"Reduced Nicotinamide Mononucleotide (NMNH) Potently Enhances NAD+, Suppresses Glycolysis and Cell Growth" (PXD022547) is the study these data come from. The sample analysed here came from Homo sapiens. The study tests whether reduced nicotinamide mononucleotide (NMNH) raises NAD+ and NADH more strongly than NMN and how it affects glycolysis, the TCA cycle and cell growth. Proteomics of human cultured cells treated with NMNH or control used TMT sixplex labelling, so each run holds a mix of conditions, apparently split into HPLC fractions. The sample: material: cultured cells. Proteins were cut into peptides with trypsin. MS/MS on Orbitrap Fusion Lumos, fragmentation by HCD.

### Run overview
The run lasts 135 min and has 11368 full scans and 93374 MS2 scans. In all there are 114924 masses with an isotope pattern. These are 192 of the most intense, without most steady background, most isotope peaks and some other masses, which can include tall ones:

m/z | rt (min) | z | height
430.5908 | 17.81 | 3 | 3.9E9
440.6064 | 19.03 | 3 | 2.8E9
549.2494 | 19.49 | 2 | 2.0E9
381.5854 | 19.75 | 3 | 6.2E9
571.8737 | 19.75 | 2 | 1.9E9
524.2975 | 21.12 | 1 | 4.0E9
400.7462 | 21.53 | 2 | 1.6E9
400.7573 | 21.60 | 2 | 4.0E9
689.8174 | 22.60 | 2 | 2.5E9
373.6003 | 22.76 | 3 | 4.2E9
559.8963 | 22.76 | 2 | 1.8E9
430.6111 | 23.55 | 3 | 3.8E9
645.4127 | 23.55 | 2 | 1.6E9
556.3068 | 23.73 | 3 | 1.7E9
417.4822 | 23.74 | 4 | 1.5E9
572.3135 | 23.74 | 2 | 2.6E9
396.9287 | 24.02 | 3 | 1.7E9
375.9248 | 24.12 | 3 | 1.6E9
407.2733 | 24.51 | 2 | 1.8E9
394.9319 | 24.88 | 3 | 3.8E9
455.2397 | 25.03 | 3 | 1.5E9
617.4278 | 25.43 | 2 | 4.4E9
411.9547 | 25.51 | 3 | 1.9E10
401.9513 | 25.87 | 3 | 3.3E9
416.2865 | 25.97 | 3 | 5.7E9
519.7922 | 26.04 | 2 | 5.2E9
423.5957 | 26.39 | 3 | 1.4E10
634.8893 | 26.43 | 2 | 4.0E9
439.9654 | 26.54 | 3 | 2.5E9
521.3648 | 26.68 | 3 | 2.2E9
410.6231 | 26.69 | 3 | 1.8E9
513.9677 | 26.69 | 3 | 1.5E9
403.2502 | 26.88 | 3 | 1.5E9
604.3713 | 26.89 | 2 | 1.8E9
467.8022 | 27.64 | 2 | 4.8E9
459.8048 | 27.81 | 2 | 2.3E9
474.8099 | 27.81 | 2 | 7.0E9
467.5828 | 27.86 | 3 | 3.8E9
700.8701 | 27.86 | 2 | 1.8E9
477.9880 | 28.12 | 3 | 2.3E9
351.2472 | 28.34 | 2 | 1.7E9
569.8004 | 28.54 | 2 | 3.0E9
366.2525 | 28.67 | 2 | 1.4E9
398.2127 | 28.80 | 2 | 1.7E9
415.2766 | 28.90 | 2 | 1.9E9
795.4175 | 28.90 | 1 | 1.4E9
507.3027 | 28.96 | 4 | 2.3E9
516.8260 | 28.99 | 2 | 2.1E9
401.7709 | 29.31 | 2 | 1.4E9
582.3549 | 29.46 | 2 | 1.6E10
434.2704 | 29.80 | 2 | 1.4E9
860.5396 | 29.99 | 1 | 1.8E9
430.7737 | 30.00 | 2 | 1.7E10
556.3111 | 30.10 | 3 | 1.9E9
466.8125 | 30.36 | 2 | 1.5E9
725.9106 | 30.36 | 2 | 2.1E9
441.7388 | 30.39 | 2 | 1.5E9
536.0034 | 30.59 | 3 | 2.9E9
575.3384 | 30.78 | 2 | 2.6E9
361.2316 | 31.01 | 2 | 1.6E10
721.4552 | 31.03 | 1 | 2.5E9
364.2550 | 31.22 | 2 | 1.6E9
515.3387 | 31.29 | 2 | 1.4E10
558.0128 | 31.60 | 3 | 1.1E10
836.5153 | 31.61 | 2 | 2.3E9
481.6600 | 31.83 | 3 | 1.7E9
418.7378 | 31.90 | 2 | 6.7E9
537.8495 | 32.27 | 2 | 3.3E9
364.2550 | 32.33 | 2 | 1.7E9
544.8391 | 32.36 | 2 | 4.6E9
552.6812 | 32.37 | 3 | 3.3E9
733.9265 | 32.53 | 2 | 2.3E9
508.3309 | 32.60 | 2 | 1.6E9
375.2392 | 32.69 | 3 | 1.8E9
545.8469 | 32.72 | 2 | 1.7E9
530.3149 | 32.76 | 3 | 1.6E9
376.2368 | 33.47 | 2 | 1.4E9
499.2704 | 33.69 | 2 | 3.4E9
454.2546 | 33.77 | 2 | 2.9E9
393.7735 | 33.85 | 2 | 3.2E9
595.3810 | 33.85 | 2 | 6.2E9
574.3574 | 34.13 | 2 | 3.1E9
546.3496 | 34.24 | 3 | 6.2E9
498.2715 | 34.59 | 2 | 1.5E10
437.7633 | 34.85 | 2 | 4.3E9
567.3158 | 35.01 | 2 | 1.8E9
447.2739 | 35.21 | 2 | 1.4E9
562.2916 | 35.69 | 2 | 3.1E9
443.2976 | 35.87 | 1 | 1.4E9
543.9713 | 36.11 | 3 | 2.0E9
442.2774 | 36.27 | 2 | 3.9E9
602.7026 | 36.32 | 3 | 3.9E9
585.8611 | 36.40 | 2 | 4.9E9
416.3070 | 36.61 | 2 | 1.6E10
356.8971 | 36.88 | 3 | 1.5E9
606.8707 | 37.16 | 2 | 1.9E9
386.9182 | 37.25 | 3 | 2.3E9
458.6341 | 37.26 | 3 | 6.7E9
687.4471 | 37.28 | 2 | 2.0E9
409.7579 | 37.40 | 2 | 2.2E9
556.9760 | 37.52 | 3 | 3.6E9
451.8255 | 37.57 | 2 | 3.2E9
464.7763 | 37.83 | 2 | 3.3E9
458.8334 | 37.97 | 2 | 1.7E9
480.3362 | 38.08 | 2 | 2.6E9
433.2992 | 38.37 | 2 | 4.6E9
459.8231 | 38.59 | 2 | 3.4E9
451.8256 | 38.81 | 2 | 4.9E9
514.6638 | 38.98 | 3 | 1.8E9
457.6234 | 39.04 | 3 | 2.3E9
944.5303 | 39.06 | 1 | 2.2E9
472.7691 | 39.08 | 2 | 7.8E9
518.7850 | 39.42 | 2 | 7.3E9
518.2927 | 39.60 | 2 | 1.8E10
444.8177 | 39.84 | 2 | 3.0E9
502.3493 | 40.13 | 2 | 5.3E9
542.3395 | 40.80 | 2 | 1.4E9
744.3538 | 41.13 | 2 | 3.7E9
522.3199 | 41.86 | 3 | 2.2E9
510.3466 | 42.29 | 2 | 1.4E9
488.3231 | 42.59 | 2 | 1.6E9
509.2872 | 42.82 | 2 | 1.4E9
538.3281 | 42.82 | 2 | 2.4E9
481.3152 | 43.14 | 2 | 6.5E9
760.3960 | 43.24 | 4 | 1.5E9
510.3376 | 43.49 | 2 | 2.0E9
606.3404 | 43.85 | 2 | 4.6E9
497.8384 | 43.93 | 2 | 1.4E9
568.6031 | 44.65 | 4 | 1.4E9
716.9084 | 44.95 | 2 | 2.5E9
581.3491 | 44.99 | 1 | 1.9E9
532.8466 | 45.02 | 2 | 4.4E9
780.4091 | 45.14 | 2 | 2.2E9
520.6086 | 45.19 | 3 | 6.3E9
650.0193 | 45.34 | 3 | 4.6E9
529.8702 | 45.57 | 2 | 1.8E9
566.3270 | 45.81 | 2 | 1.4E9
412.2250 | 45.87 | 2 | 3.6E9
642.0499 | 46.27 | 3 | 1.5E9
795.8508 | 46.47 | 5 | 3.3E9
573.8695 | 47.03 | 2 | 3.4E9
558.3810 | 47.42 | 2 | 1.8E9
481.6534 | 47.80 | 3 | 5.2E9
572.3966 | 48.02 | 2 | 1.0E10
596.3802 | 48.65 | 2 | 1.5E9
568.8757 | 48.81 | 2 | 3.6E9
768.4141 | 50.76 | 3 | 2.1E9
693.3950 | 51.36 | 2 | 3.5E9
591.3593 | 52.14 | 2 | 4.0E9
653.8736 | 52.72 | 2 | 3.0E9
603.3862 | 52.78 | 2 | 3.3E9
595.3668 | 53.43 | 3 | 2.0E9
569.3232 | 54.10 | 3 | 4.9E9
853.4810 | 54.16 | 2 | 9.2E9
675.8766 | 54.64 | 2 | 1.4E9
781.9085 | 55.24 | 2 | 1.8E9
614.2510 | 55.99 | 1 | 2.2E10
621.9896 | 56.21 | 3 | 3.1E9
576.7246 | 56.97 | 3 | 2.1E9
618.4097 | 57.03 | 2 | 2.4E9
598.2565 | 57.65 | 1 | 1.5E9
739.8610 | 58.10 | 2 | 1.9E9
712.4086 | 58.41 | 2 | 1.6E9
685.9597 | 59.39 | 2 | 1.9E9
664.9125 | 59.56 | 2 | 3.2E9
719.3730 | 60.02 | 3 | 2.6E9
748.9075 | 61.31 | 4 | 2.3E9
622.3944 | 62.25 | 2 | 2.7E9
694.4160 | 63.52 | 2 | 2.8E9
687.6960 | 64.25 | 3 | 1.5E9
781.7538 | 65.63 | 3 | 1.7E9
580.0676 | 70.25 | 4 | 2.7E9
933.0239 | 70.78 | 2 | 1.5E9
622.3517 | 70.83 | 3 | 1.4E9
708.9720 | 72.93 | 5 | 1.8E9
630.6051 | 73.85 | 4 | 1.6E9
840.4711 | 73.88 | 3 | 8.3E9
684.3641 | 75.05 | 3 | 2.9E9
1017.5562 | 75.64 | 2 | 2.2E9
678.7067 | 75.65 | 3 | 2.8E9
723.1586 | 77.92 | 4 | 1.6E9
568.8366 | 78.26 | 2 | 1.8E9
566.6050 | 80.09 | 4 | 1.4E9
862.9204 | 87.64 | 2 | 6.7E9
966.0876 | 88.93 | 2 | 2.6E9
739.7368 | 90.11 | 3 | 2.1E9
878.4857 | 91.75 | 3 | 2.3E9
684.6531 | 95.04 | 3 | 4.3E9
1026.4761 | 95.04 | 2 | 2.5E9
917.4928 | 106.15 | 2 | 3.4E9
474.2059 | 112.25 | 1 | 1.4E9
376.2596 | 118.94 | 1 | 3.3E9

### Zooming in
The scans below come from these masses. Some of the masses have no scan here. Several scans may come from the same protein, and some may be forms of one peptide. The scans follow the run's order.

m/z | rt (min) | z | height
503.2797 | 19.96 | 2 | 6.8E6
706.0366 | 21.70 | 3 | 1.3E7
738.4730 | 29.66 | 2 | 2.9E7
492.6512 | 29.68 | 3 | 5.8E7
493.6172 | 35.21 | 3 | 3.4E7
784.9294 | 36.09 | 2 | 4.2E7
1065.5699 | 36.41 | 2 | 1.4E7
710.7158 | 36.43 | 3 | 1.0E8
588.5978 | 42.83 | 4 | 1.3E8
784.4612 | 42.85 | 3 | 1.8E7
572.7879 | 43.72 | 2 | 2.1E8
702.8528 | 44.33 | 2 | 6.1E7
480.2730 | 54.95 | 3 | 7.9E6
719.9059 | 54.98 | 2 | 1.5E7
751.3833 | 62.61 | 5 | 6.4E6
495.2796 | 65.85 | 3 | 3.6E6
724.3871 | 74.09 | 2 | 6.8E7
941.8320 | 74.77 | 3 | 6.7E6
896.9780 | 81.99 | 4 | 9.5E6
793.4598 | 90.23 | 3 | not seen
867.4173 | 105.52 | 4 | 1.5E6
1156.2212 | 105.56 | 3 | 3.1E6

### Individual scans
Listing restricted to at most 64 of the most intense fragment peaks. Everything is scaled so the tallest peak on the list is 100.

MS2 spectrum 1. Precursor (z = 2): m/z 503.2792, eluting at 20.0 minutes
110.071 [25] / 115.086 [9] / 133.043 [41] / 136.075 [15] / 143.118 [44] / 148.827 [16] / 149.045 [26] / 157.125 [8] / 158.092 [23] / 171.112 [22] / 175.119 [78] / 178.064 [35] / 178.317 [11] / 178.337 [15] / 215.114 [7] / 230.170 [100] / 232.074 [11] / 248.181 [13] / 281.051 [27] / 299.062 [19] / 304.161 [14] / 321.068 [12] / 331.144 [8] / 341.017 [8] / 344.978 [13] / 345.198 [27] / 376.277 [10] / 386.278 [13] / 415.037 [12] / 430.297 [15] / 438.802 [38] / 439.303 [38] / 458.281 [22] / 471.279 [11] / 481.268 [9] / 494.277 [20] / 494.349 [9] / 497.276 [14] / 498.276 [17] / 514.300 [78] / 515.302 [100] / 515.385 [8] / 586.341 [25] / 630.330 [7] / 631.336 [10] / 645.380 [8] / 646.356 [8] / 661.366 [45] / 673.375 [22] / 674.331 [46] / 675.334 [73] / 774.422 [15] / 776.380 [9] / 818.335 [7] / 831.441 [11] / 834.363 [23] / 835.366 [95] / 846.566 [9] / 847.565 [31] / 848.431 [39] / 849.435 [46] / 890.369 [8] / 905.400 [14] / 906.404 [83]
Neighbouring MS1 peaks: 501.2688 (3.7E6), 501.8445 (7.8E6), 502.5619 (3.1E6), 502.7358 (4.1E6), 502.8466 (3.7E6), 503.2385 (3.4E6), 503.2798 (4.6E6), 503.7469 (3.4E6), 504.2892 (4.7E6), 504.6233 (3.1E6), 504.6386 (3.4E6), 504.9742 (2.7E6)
Candidate: (tmt)-DLQSTGR
Confidence in the match: medium, 80%
Annotation: y1-NH3 = 158.092, y1 = 175.119, y2-NH3 = 215.114, tag ion = 230.170, b1 = 345.198, b2 = 458.281, parent-H2O++ = 494.277, b3 = 586.341, a4 = 645.380, y6 = 661.366, b4 = 673.375, b5 = 774.422, b6 = 831.441

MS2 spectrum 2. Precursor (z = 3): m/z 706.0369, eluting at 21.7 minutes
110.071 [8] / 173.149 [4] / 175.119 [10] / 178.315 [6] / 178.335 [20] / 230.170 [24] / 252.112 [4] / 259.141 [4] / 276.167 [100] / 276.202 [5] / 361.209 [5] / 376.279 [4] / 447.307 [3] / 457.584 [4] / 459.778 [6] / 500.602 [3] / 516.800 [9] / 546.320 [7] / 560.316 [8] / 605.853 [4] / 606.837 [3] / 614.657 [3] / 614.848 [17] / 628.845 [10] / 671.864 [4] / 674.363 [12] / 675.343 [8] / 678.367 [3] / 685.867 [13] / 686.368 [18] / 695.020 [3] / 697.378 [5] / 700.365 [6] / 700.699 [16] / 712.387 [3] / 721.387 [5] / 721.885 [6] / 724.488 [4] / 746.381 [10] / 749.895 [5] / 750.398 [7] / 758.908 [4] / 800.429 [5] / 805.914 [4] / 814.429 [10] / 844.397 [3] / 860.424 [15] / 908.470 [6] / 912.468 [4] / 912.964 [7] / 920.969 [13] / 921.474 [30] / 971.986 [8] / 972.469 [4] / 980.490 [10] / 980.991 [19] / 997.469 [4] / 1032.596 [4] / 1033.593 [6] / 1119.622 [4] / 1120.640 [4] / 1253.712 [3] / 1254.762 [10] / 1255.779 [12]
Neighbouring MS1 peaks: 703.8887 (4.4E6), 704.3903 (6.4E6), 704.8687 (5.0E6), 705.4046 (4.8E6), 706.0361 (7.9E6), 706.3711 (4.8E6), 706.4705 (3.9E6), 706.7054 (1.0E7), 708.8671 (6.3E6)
Candidate: (tmt)-MK(tmt)AENSHNAGQVDTR
Confidence in the match: high, 99%
Annotation: imm. H = 110.071, y1 = 175.119, tag ion = 230.170, y2-NH3 = 259.141, y2 = 276.167, b1 = 361.209, b4++ = 459.778, b5++ = 516.800, b6++ = 560.316, b7++ = 628.845, y6 = 675.343, b8++ = 685.867, b8++ 13C = 686.368, parent-NH3+++ = 700.365, b9-H2O++ = 712.387, b9++ = 721.387, b9++ 13C = 721.885, y7 = 746.381, b10++ = 749.895, b10++ 13C = 750.398, y8 = 860.424, b13-NH3++ = 912.468, b13-NH3++ 13C = 912.964, b13++ = 920.969, b5 = 1032.596, b6 = 1119.622

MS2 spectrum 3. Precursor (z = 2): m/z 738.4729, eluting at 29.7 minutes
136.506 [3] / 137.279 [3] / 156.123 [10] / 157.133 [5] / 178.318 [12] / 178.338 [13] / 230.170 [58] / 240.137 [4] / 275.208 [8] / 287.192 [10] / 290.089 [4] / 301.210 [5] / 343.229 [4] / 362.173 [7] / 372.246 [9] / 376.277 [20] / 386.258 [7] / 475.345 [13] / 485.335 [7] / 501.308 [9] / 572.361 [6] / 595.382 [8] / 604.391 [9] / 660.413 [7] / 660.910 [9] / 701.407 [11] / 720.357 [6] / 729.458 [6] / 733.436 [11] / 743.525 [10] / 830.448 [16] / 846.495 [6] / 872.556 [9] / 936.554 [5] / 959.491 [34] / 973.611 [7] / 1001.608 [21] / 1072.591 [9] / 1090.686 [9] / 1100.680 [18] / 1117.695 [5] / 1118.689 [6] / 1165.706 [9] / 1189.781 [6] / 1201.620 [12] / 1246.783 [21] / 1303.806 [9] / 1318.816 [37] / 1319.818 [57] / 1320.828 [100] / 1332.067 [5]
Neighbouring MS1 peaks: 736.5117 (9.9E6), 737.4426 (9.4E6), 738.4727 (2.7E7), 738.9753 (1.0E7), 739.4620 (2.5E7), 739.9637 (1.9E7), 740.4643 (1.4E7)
Candidate: (tmt)-GVK(tmt)EEVK(tmt)
Confidence in the match: high, 99%
Annotation: tag ion = 230.170, b1 = 287.192, y1 = 376.277, b2 = 386.258, y2 = 475.345, b5++ = 501.308, y6++ = 595.382, y3 = 604.391, parent-H2O++ = 729.458, y4 = 733.436, b3 = 743.525, b4 = 872.556, a5 = 973.611, b5 = 1001.608, y5 = 1090.686, b6 = 1100.680

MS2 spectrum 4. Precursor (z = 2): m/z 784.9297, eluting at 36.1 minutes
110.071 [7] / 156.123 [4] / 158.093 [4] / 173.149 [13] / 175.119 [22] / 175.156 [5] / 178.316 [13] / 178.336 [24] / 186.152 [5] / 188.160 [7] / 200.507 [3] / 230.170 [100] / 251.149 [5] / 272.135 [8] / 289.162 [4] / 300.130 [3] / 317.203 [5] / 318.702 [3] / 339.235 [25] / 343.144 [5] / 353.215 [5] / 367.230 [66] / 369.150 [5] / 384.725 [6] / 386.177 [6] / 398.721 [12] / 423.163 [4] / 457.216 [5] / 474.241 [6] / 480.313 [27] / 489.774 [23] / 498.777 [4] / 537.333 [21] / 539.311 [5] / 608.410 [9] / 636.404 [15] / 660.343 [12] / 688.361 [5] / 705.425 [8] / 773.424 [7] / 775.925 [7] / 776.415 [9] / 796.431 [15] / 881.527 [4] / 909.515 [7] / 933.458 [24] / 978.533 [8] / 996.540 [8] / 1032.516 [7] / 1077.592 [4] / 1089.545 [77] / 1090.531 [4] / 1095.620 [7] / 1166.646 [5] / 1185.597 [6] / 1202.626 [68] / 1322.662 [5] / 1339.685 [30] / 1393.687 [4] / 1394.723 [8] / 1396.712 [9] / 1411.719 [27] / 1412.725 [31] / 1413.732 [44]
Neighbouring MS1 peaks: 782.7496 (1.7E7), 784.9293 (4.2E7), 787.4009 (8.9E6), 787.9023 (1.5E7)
Candidate: (tmt)-HIGVC(cam)ISVANNR
Confidence in the match: low, 60%
Next best: (tmt)-HLGVC(cam)ISVANNR (very low, 35%)
Annotation for the first candidate: imm. H = 110.071, y1-NH3 = 158.093, y1 = 175.119, tag ion = 230.170, y2-NH3 = 272.135, y2 = 289.162, internal ANN = 300.130, a1 = 339.235, b1 = 367.230, y3-NH3 = 386.177, y4-NH3 = 457.216, y4 = 474.241, b2 = 480.313, b7-H2O++ = 489.774, b7++ = 498.777, b3 = 537.333, b8-H2O++ = 539.311, a4 = 608.410, b4 = 636.404, y6 = 660.343, y7 = 773.424, parent-H2O++ = 775.925, parent-NH3++ = 776.415, b5 = 796.431, a6 = 881.527, b6 = 909.515, y8 = 933.458, b7-H2O = 978.533, b7 = 996.540, y9 = 1032.516, b8-H2O = 1077.592, y10 = 1089.545, b8 = 1095.620, b9 = 1166.646, y11-NH3 = 1185.597, y11 = 1202.626, b11 = 1394.723

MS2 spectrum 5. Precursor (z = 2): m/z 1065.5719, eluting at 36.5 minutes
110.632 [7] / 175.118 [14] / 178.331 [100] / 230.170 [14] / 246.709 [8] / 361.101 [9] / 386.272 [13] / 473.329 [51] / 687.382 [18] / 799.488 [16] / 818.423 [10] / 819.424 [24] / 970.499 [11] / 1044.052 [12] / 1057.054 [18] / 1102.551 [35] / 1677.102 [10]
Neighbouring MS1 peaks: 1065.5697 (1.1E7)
Candidate: (tmt)-RWDQTADQTPGATPK(tmt)
Confidence in the match: fairly high, 90%
Annotation: tag ion = 230.170, b1 = 386.272, y2 = 473.329, b3 = 687.382, y6 = 799.488, b6-NH3 = 970.499, parent-NH3++ = 1057.054, b7 = 1102.551

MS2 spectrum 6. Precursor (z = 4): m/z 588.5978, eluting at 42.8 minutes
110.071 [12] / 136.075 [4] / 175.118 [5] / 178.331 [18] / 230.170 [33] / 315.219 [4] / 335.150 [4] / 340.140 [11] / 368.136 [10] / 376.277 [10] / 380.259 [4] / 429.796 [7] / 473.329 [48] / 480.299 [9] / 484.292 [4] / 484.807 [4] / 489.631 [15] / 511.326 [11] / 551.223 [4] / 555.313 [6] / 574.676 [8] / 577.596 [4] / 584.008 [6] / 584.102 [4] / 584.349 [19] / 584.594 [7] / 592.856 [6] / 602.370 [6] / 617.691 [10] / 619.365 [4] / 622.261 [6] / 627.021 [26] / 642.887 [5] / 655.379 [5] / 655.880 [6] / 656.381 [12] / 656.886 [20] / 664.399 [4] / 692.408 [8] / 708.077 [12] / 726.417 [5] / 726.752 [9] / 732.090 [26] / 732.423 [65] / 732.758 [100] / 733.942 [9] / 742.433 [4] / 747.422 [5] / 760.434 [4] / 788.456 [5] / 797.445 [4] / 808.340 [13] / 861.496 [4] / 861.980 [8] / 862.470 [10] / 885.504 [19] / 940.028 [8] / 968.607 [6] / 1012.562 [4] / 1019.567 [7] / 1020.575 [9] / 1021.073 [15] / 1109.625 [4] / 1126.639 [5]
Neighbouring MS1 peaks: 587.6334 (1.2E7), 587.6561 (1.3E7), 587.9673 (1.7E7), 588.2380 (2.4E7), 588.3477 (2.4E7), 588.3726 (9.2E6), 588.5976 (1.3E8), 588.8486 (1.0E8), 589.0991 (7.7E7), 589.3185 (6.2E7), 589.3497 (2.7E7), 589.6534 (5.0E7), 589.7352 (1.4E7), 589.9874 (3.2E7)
Candidate: (tmt)-MK(tmt)NYNK(tmt)PWEPK(tmt)
Confidence in the match: high, 99%
Annotation: imm. Y = 136.075, tag ion = 230.170, y1 = 376.277, y2 = 473.329, b6+++ = 489.631, b5++ = 555.313, b8+++ = 584.008, parent-H2O++++ = 584.102, parent-NH3++++ = 584.349, y3 = 602.370, b9+++ = 627.021, y10+++ = 664.399, internal YNK(tmt)P = 732.423, b6++ = 733.942, y8++ = 760.434, y4 = 788.456, y5 = 885.504, b9++ = 940.028, b5 = 1109.625

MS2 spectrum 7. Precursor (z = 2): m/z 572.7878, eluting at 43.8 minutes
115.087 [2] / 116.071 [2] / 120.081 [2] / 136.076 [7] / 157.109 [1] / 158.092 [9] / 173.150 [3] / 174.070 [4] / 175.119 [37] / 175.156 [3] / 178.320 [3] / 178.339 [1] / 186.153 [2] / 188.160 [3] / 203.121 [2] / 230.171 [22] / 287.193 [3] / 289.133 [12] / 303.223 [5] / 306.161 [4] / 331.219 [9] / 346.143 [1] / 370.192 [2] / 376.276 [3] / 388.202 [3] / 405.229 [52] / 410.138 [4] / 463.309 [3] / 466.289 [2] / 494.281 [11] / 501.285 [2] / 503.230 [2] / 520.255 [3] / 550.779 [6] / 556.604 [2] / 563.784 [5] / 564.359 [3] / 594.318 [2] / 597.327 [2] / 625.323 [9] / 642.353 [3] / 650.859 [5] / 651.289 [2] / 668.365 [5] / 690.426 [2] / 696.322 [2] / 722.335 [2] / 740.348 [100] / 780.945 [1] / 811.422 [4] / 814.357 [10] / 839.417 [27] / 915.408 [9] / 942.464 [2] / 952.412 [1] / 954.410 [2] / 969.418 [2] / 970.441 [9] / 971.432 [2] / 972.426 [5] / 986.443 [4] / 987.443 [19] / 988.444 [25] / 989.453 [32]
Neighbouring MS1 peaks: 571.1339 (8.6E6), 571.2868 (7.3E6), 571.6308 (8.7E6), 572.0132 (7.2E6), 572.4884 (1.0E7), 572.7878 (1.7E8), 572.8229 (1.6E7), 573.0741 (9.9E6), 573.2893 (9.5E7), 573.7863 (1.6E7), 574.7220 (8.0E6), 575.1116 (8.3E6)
Candidate: (tmt)-TYMDVMR
Confidence in the match: high, 99%
Annotation: imm. Y = 136.076, y1-H2O = 157.109, y1-NH3 = 158.092, y1 = 175.119, tag ion = 230.171, y2-NH3 = 289.133, a1 = 303.223, y2 = 306.161, b1 = 331.219, internal MDV = 346.143, y3-NH3 = 388.202, y3 = 405.229, internal YMD = 410.138, a2 = 466.289, b2 = 494.281, y4-NH3 = 503.230, y4 = 520.255, parent-H2O++ = 563.784, a3 = 597.327, b3 = 625.323, y5 = 651.289, b4-H2O = 722.335, b4 = 740.348, a5 = 811.422, y6 = 814.357, b5 = 839.417

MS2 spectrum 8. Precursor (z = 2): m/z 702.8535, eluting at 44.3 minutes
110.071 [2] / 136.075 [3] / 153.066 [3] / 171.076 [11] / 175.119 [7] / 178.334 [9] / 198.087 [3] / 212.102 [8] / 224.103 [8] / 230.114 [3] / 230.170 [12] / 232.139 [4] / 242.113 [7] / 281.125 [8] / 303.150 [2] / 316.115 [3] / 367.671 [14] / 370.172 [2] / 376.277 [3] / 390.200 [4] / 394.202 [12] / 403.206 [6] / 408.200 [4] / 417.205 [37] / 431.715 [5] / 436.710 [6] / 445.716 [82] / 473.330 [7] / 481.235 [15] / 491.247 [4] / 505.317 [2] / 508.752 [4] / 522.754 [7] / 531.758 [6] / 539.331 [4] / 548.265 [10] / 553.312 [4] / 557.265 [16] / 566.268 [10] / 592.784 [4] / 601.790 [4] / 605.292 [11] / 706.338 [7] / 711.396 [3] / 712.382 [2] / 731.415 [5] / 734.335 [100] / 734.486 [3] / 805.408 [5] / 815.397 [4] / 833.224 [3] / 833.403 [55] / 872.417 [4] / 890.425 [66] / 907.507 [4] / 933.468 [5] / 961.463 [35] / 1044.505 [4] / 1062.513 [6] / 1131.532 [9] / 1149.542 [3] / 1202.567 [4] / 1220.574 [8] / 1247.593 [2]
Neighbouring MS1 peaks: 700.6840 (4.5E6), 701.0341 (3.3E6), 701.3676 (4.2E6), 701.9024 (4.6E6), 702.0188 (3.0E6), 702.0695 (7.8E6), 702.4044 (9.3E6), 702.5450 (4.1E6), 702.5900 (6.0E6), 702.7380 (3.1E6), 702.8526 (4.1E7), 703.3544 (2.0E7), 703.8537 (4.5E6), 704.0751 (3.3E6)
Candidate: not identified

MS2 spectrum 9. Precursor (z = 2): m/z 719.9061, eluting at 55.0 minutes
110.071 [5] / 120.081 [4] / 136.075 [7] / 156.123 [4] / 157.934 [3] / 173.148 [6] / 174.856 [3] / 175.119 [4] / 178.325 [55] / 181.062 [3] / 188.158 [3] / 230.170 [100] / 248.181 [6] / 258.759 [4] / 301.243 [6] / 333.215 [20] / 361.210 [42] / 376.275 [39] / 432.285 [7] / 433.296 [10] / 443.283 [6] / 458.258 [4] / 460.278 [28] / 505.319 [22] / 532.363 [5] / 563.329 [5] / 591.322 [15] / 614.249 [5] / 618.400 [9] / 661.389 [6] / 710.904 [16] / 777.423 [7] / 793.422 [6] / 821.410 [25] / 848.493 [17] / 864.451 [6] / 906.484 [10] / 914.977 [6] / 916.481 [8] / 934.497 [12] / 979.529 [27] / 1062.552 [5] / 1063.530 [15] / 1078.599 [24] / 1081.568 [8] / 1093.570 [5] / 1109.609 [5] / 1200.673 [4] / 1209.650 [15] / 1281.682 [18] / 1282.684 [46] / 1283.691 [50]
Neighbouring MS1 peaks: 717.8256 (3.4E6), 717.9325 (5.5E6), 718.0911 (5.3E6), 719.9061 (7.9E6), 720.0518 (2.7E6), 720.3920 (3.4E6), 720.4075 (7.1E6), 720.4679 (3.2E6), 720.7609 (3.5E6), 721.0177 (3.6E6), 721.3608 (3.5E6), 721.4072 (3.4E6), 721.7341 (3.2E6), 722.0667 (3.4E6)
Candidate: (tmt)-MVMETIEK(tmt)
Confidence in the match: high, 99%
Annotation: tag ion = 230.170, a1 = 333.215, b1 = 361.210, y1 = 376.275, a2 = 432.285, b2 = 460.278, y2 = 505.319, a3 = 563.329, b3 = 591.322, y3 = 618.400, parent-H2O++ = 710.904, b5 = 821.410, y5 = 848.493, b6-H2O = 916.481, b6 = 934.497, y6 = 979.529, b7 = 1063.530, y7 = 1078.599

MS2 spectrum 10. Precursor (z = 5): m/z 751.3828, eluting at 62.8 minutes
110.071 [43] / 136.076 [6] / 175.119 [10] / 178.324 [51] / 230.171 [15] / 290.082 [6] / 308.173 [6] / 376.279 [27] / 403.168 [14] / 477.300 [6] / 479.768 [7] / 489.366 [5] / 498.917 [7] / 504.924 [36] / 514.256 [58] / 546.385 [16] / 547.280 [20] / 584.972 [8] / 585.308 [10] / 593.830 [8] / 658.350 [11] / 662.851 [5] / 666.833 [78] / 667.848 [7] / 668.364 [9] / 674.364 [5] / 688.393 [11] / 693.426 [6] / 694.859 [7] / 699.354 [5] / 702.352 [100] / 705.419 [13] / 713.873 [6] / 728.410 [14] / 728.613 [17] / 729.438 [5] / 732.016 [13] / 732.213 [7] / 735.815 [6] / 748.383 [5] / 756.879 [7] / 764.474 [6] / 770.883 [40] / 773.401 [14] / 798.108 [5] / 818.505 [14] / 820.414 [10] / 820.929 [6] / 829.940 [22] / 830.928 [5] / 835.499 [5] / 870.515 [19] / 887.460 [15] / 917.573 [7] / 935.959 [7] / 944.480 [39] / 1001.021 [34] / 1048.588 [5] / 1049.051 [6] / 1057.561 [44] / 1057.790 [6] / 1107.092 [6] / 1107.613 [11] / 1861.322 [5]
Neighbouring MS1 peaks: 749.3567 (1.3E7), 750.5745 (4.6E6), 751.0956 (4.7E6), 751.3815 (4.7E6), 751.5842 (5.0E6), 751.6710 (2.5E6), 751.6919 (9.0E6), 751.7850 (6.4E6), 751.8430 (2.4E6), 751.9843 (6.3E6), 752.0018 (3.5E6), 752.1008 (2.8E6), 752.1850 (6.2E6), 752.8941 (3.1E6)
Candidate: K(tmt)GEREEMQDAHVILNDITEEC(cam)RPPSSLITR
Confidence in the match: fairly high, 90%
Annotation: imm. H = 110.071, y1 = 175.119, tag ion = 230.171, internal EC(cam) = 290.082, internal AHV = 308.173, b6++ = 479.768, b11+++ = 514.256, b12+++ = 547.280, b13+++ = 584.972, y10-NH3++ = 585.308, y10++ = 593.830, y11++ = 658.350, b9++ = 666.833, b10++ = 702.352, y12-H2O++ = 713.873, b11++ = 770.883, y13++ = 773.401, b12++ = 820.414, y14-H2O++ = 820.929, y14++ = 829.940, y8 = 870.515, y15++ = 887.460, y16-NH3++ = 935.959, y16++ = 944.480, y17++ = 1001.021, y18-NH3++ = 1049.051, y18++ = 1057.561, y19++ = 1107.092

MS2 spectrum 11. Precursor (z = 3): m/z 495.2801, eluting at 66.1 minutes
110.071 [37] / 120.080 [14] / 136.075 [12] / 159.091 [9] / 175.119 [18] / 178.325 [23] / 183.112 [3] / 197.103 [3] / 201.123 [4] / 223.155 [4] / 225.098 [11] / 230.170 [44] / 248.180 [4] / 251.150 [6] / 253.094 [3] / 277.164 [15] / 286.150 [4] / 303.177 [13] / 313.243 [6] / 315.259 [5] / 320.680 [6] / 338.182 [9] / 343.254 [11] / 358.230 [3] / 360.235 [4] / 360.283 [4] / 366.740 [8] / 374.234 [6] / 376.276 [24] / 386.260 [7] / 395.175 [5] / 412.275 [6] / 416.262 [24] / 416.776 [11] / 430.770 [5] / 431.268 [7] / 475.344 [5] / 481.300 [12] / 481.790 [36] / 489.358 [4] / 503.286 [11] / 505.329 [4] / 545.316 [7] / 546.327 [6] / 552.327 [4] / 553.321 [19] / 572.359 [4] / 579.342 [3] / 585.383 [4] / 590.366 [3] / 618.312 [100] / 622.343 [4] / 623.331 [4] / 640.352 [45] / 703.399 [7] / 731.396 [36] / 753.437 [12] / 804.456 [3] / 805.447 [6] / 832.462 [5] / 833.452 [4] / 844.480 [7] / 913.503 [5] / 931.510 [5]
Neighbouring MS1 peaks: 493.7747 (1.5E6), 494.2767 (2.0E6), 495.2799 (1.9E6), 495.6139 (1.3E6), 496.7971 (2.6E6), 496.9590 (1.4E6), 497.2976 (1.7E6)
Candidate: (tmt)-LC(cam)DLLSHLQR
Confidence in the match: high, 99%
Annotation: imm. H = 110.071, y1 = 175.119, internal LS-H2O = 183.112, internal SH-CO = 197.103, internal LS = 201.123, internal HL-CO = 223.155, internal SH = 225.098, tag ion = 230.170, internal HL = 251.150, y4++ = 277.164, y2-NH3 = 286.150, y2 = 303.177, a1 = 315.259, y5++ = 320.680, internal LSH = 338.182, b1 = 343.254, y3 = 416.262, b2 = 503.286, y4 = 553.321, b3 = 618.312, y5-H2O = 622.343, y5-NH3 = 623.331, y5 = 640.352, a4 = 703.399, b4 = 731.396, y6 = 753.437, b5 = 844.480, b6-H2O = 913.503, b6 = 931.510

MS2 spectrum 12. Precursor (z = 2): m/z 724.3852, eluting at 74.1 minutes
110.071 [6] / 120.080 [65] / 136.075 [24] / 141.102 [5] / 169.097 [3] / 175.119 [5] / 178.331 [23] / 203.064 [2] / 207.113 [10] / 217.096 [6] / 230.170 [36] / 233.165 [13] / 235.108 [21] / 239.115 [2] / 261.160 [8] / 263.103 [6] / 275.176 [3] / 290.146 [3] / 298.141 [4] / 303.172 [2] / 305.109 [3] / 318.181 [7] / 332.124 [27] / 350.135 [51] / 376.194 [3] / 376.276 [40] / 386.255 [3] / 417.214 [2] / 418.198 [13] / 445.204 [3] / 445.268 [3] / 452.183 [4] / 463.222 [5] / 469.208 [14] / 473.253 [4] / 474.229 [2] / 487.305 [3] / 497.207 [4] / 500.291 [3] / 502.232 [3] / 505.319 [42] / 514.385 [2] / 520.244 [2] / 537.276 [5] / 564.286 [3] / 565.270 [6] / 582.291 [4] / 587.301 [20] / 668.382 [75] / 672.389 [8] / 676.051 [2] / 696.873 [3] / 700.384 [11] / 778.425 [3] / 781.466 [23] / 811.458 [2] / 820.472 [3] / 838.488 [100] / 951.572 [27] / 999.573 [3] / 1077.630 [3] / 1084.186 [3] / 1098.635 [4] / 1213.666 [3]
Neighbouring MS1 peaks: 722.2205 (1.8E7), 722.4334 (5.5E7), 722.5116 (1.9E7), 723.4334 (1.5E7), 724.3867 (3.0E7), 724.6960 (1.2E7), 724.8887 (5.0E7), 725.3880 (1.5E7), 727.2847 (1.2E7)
Candidate: FSDFLGLYEK(tmt)
Confidence in the match: high, 99%
Annotation: imm. F = 120.080, imm. Y = 136.075, a2 = 207.113, b2-H2O = 217.096, tag ion = 230.170, internal FL-CO = 233.165, b2 = 235.108, internal FL = 261.160, internal DF = 263.103, internal FLG = 318.181, b3-H2O = 332.124, b3 = 350.135, y1 = 376.276, internal SDFL = 463.222, a4 = 469.208, y2-H2O = 487.305, b4 = 497.207, y2 = 505.319, y3 = 668.382, y4 = 781.466, y5-H2O = 820.472, y5 = 838.488, y6 = 951.572, y7 = 1098.635, y8 = 1213.666

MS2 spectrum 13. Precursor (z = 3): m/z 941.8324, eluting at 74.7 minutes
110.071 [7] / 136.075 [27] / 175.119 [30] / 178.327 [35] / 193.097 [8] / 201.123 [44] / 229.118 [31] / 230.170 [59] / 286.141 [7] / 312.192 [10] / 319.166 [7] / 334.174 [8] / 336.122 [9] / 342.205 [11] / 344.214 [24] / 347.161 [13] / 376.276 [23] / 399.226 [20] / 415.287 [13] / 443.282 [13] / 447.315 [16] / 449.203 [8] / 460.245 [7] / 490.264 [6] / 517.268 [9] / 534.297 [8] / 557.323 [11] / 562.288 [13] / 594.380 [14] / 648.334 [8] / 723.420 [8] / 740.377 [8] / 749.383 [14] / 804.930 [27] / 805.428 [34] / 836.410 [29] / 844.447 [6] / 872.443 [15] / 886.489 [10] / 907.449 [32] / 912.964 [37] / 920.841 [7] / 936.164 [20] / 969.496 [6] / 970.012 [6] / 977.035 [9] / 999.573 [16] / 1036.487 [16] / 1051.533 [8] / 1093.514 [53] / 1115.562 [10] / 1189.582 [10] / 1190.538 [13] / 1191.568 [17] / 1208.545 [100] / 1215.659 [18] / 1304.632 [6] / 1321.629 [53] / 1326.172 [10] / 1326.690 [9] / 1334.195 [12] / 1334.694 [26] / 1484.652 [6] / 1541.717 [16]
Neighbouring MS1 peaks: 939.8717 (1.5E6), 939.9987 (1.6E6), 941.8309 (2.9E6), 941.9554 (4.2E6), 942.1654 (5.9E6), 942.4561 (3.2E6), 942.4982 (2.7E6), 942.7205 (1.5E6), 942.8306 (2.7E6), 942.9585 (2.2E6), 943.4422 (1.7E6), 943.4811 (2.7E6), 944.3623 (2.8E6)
Candidate: (tmt)-NVNWEYK(tmt)TDTDLYEFAK(tmt)
Confidence in the match: high, 99%
Annotation: imm. Y = 136.075, tag ion = 230.170, b1 = 344.214, y1 = 376.276, a2 = 415.287, b2 = 443.282, y2 = 447.315, b3 = 557.323, y3 = 594.380, y4 = 723.420, b9++ = 804.930, b9++ 13C = 805.428, a5 = 844.447, b5 = 872.443, y5 = 886.489, b11++ = 912.964, parent-NH3+++ = 936.164, b12++ = 969.496, y6 = 999.573, b14++ = 1115.562, y8 = 1215.659

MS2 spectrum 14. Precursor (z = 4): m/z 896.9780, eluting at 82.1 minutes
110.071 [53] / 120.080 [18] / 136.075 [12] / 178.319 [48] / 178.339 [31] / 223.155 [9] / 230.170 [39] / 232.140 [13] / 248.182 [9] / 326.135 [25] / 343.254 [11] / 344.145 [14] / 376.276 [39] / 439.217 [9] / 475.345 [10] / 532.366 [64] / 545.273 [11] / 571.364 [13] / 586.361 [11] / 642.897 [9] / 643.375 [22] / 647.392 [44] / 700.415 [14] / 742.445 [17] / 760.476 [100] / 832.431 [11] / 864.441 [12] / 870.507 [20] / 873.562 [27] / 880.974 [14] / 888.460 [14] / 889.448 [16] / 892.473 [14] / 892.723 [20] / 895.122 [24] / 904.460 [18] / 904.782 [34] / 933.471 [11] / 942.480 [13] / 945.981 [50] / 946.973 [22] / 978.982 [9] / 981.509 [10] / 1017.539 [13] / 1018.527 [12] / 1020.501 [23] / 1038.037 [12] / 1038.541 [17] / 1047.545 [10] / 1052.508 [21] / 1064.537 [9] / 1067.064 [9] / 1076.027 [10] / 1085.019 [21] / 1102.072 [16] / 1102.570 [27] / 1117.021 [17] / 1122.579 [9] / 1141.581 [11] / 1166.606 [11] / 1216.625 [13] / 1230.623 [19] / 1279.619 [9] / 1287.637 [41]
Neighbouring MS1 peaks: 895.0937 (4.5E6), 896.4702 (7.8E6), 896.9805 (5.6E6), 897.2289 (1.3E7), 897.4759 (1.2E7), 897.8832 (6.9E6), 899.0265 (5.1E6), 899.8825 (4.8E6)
Candidate: (tmt)-GLGWVQFSSEEGLRN(deam)ALQQENHIIDGVK(tmt) as its M+1 isotope
Confidence in the match: fairly high, 90%
Annotation: imm. H = 110.071, imm. F = 120.080, tag ion = 230.170, y1 = 376.276, y2 = 475.345, y3 = 532.366, b4 = 643.375, y4 = 647.392, b5 = 742.445, y5 = 760.476, b6 = 870.507, y6 = 873.562, b14++ = 888.460, parent-NH3++++ = 892.473, parent-NH3++++ 13C = 892.723, b22+++ = 904.460, b15++ = 945.981, b16++ = 981.509, b17++ = 1038.037, b17++ 13C = 1038.541, b18++ = 1102.072, b18++ 13C = 1102.570, b20++ = 1230.623, b21++ = 1287.637

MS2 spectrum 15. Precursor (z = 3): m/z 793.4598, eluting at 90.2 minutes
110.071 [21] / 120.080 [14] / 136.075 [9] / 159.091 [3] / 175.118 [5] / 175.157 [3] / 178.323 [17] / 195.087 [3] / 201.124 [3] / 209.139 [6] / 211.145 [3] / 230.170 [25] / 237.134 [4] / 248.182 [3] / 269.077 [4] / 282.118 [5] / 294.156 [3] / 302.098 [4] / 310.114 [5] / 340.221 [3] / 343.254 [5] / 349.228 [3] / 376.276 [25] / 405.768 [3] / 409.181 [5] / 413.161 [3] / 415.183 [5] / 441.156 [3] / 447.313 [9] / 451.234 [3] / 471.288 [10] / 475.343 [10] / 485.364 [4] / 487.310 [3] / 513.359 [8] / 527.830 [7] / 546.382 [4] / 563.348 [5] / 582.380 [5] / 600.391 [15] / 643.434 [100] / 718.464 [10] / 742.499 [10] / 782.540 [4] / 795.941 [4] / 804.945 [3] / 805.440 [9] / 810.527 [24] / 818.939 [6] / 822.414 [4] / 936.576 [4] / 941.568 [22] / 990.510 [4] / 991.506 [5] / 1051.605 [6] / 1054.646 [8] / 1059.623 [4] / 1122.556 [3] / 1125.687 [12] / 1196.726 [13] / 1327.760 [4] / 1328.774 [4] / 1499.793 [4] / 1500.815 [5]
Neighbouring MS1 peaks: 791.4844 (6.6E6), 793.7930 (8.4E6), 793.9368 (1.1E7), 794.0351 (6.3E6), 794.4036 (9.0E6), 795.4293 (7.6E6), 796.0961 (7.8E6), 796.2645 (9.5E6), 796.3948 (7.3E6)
Candidate: (tmt)-LGISPLMLAAMN(deam)GHVPAVK(tmt)
Confidence in the match: high, 98%
Annotation: imm. H = 110.071, internal GH = 195.087, internal IS = 201.124, internal HV-CO = 209.139, internal PL = 211.145, tag ion = 230.170, internal HV = 237.134, internal GHV = 294.156, internal N(deam)GH = 310.114, b1 = 343.254, y1 = 376.276, internal N(deam)GHV = 409.181, internal MN(deam)GH = 441.156, y2 = 475.343, a3 = 485.364, b3 = 513.359, y3 = 546.382, b4-H2O = 582.380, b4 = 600.391, y4 = 643.434, y5 = 742.499, b6 = 810.527, b14++ = 818.939, y7 = 936.576, b7 = 941.568, y8 = 1051.605, b8 = 1054.646, b9 = 1125.687, b10 = 1196.726, b11 = 1327.760, b11 13C = 1328.774

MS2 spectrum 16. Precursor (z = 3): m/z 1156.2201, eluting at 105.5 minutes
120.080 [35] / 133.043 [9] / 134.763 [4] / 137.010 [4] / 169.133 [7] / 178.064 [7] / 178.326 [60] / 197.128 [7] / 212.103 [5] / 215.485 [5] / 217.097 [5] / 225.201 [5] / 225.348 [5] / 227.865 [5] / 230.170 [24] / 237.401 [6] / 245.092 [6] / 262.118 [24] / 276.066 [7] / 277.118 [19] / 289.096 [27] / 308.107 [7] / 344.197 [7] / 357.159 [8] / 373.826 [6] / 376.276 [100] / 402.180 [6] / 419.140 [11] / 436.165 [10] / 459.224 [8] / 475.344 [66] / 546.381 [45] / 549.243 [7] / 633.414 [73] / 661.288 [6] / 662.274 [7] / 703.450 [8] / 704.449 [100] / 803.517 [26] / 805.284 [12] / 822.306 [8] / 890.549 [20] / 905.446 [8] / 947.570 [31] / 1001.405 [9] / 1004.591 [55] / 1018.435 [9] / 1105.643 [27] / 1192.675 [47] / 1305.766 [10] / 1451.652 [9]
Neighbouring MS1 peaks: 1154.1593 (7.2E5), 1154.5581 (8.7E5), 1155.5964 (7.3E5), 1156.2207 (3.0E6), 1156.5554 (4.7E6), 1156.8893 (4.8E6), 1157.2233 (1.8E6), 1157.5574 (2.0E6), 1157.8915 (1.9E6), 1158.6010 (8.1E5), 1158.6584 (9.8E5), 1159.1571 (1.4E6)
Candidate: FNVGEDC(cam)PVFDGLFEFC(cam)QLSTGGSVASAVK(tmt)
Confidence in the match: high, 99%
Annotation: imm. F = 120.080, imm. C(cam) = 133.043, internal PV-CO = 169.133, internal PV = 197.128, tag ion = 230.170, b2-NH3 = 245.092, b2 = 262.118, internal DC(cam) = 276.066, internal FE = 277.118, internal C(cam)Q = 289.096, internal FC(cam) = 308.107, internal PVF = 344.197, internal C(cam)PV = 357.159, y1 = 376.276, internal C(cam)QL = 402.180, internal FC(cam)Q = 436.165, internal PVFD = 459.224, y2 = 475.344, y3 = 546.381, y4 = 633.414, b6 = 662.274, y5 = 704.449, y6 = 803.517, b7-NH3 = 805.284, b7 = 822.306, y7 = 890.549, y8 = 947.570, b9-NH3 = 1001.405, y9 = 1004.591, b9 = 1018.435, y10 = 1105.643, y11 = 1192.675, y12 = 1305.766

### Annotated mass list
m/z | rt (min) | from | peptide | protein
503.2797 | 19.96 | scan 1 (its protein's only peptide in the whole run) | (tmt)-DLQSTGR (uncertain) | ABL1, if the peptide is right (rests on one peptide)
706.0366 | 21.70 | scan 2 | (tmt)-MK(tmt)AENSHNAGQVDTR | ANKHD1
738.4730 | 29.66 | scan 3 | (tmt)-GVK(tmt)EEVK(tmt) | HDAC1
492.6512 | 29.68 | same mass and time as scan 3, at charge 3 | (tmt)-GVK(tmt)EEVK(tmt) | HDAC1
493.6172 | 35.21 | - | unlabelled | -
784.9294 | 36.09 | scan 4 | (tmt)-HIGVC(cam)ISVANNR (I or L uncertain) | SYNCRIP (or a close relative)
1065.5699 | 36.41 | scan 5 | (tmt)-RWDQTADQTPGATPK(tmt) | SF3B1
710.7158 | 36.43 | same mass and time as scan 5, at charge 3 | (tmt)-RWDQTADQTPGATPK(tmt) | SF3B1
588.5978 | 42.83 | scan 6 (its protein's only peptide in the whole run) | (tmt)-MK(tmt)NYNK(tmt)PWEPK(tmt) | MT-ATP8 (rests on one peptide)
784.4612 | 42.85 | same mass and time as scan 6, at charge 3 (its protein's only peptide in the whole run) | (tmt)-MK(tmt)NYNK(tmt)PWEPK(tmt) | MT-ATP8 (rests on one peptide)
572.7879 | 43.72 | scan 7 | (tmt)-TYMDVMR | SF3B1
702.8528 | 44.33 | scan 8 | unlabelled | -
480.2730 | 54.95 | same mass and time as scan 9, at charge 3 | (tmt)-MVMETIEK(tmt) | SF3B1
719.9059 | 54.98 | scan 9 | (tmt)-MVMETIEK(tmt) | SF3B1
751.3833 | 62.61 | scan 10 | K(tmt)GEREEMQDAHVILNDITEEC(cam)RPPSSLITR | ILKAP
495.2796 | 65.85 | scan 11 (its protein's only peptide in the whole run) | (tmt)-LC(cam)DLLSHLQR | CARD19 (rests on one peptide)
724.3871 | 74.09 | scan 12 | FSDFLGLYEK(tmt) | SNX1
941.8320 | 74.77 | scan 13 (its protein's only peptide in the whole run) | (tmt)-NVNWEYK(tmt)TDTDLYEFAK(tmt) | PPWD1 (rests on one peptide)
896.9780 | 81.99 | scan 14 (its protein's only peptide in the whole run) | (tmt)-GLGWVQFSSEEGLRN(deam)ALQQENHIIDGVK(tmt) as its M+1 isotope | SLIRP (rests on one peptide)
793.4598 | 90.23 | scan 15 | (tmt)-LGISPLMLAAMN(deam)GHVPAVK(tmt) | ANKHD1
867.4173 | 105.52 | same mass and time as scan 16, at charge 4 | FNVGEDC(cam)PVFDGLFEFC(cam)QLSTGGSVASAVK(tmt) | HDAC1
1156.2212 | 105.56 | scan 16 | FNVGEDC(cam)PVFDGLFEFC(cam)QLSTGGSVASAVK(tmt) | HDAC1

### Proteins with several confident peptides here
- Scans 2 and 15: 2 peptides of Ankyrin repeat and KH domain-containing protein 1 (ANKHD1, Q8IWZ3). These scans cover residues 193-207 and 1189-1207 of its 2542 residues.
- Scans 3 and 16: 2 peptides of Histone deacetylase 1 (HDAC1, Q13547). These scans cover residues 94-123 and 474-480 of its 482 residues.
- Scans 5, 7 and 9: 3 peptides of Splicing factor 3B subunit 1 (SF3B1, O75533). These scans cover residues 151-157, 199-213 and 867-874 of its 1304 residues.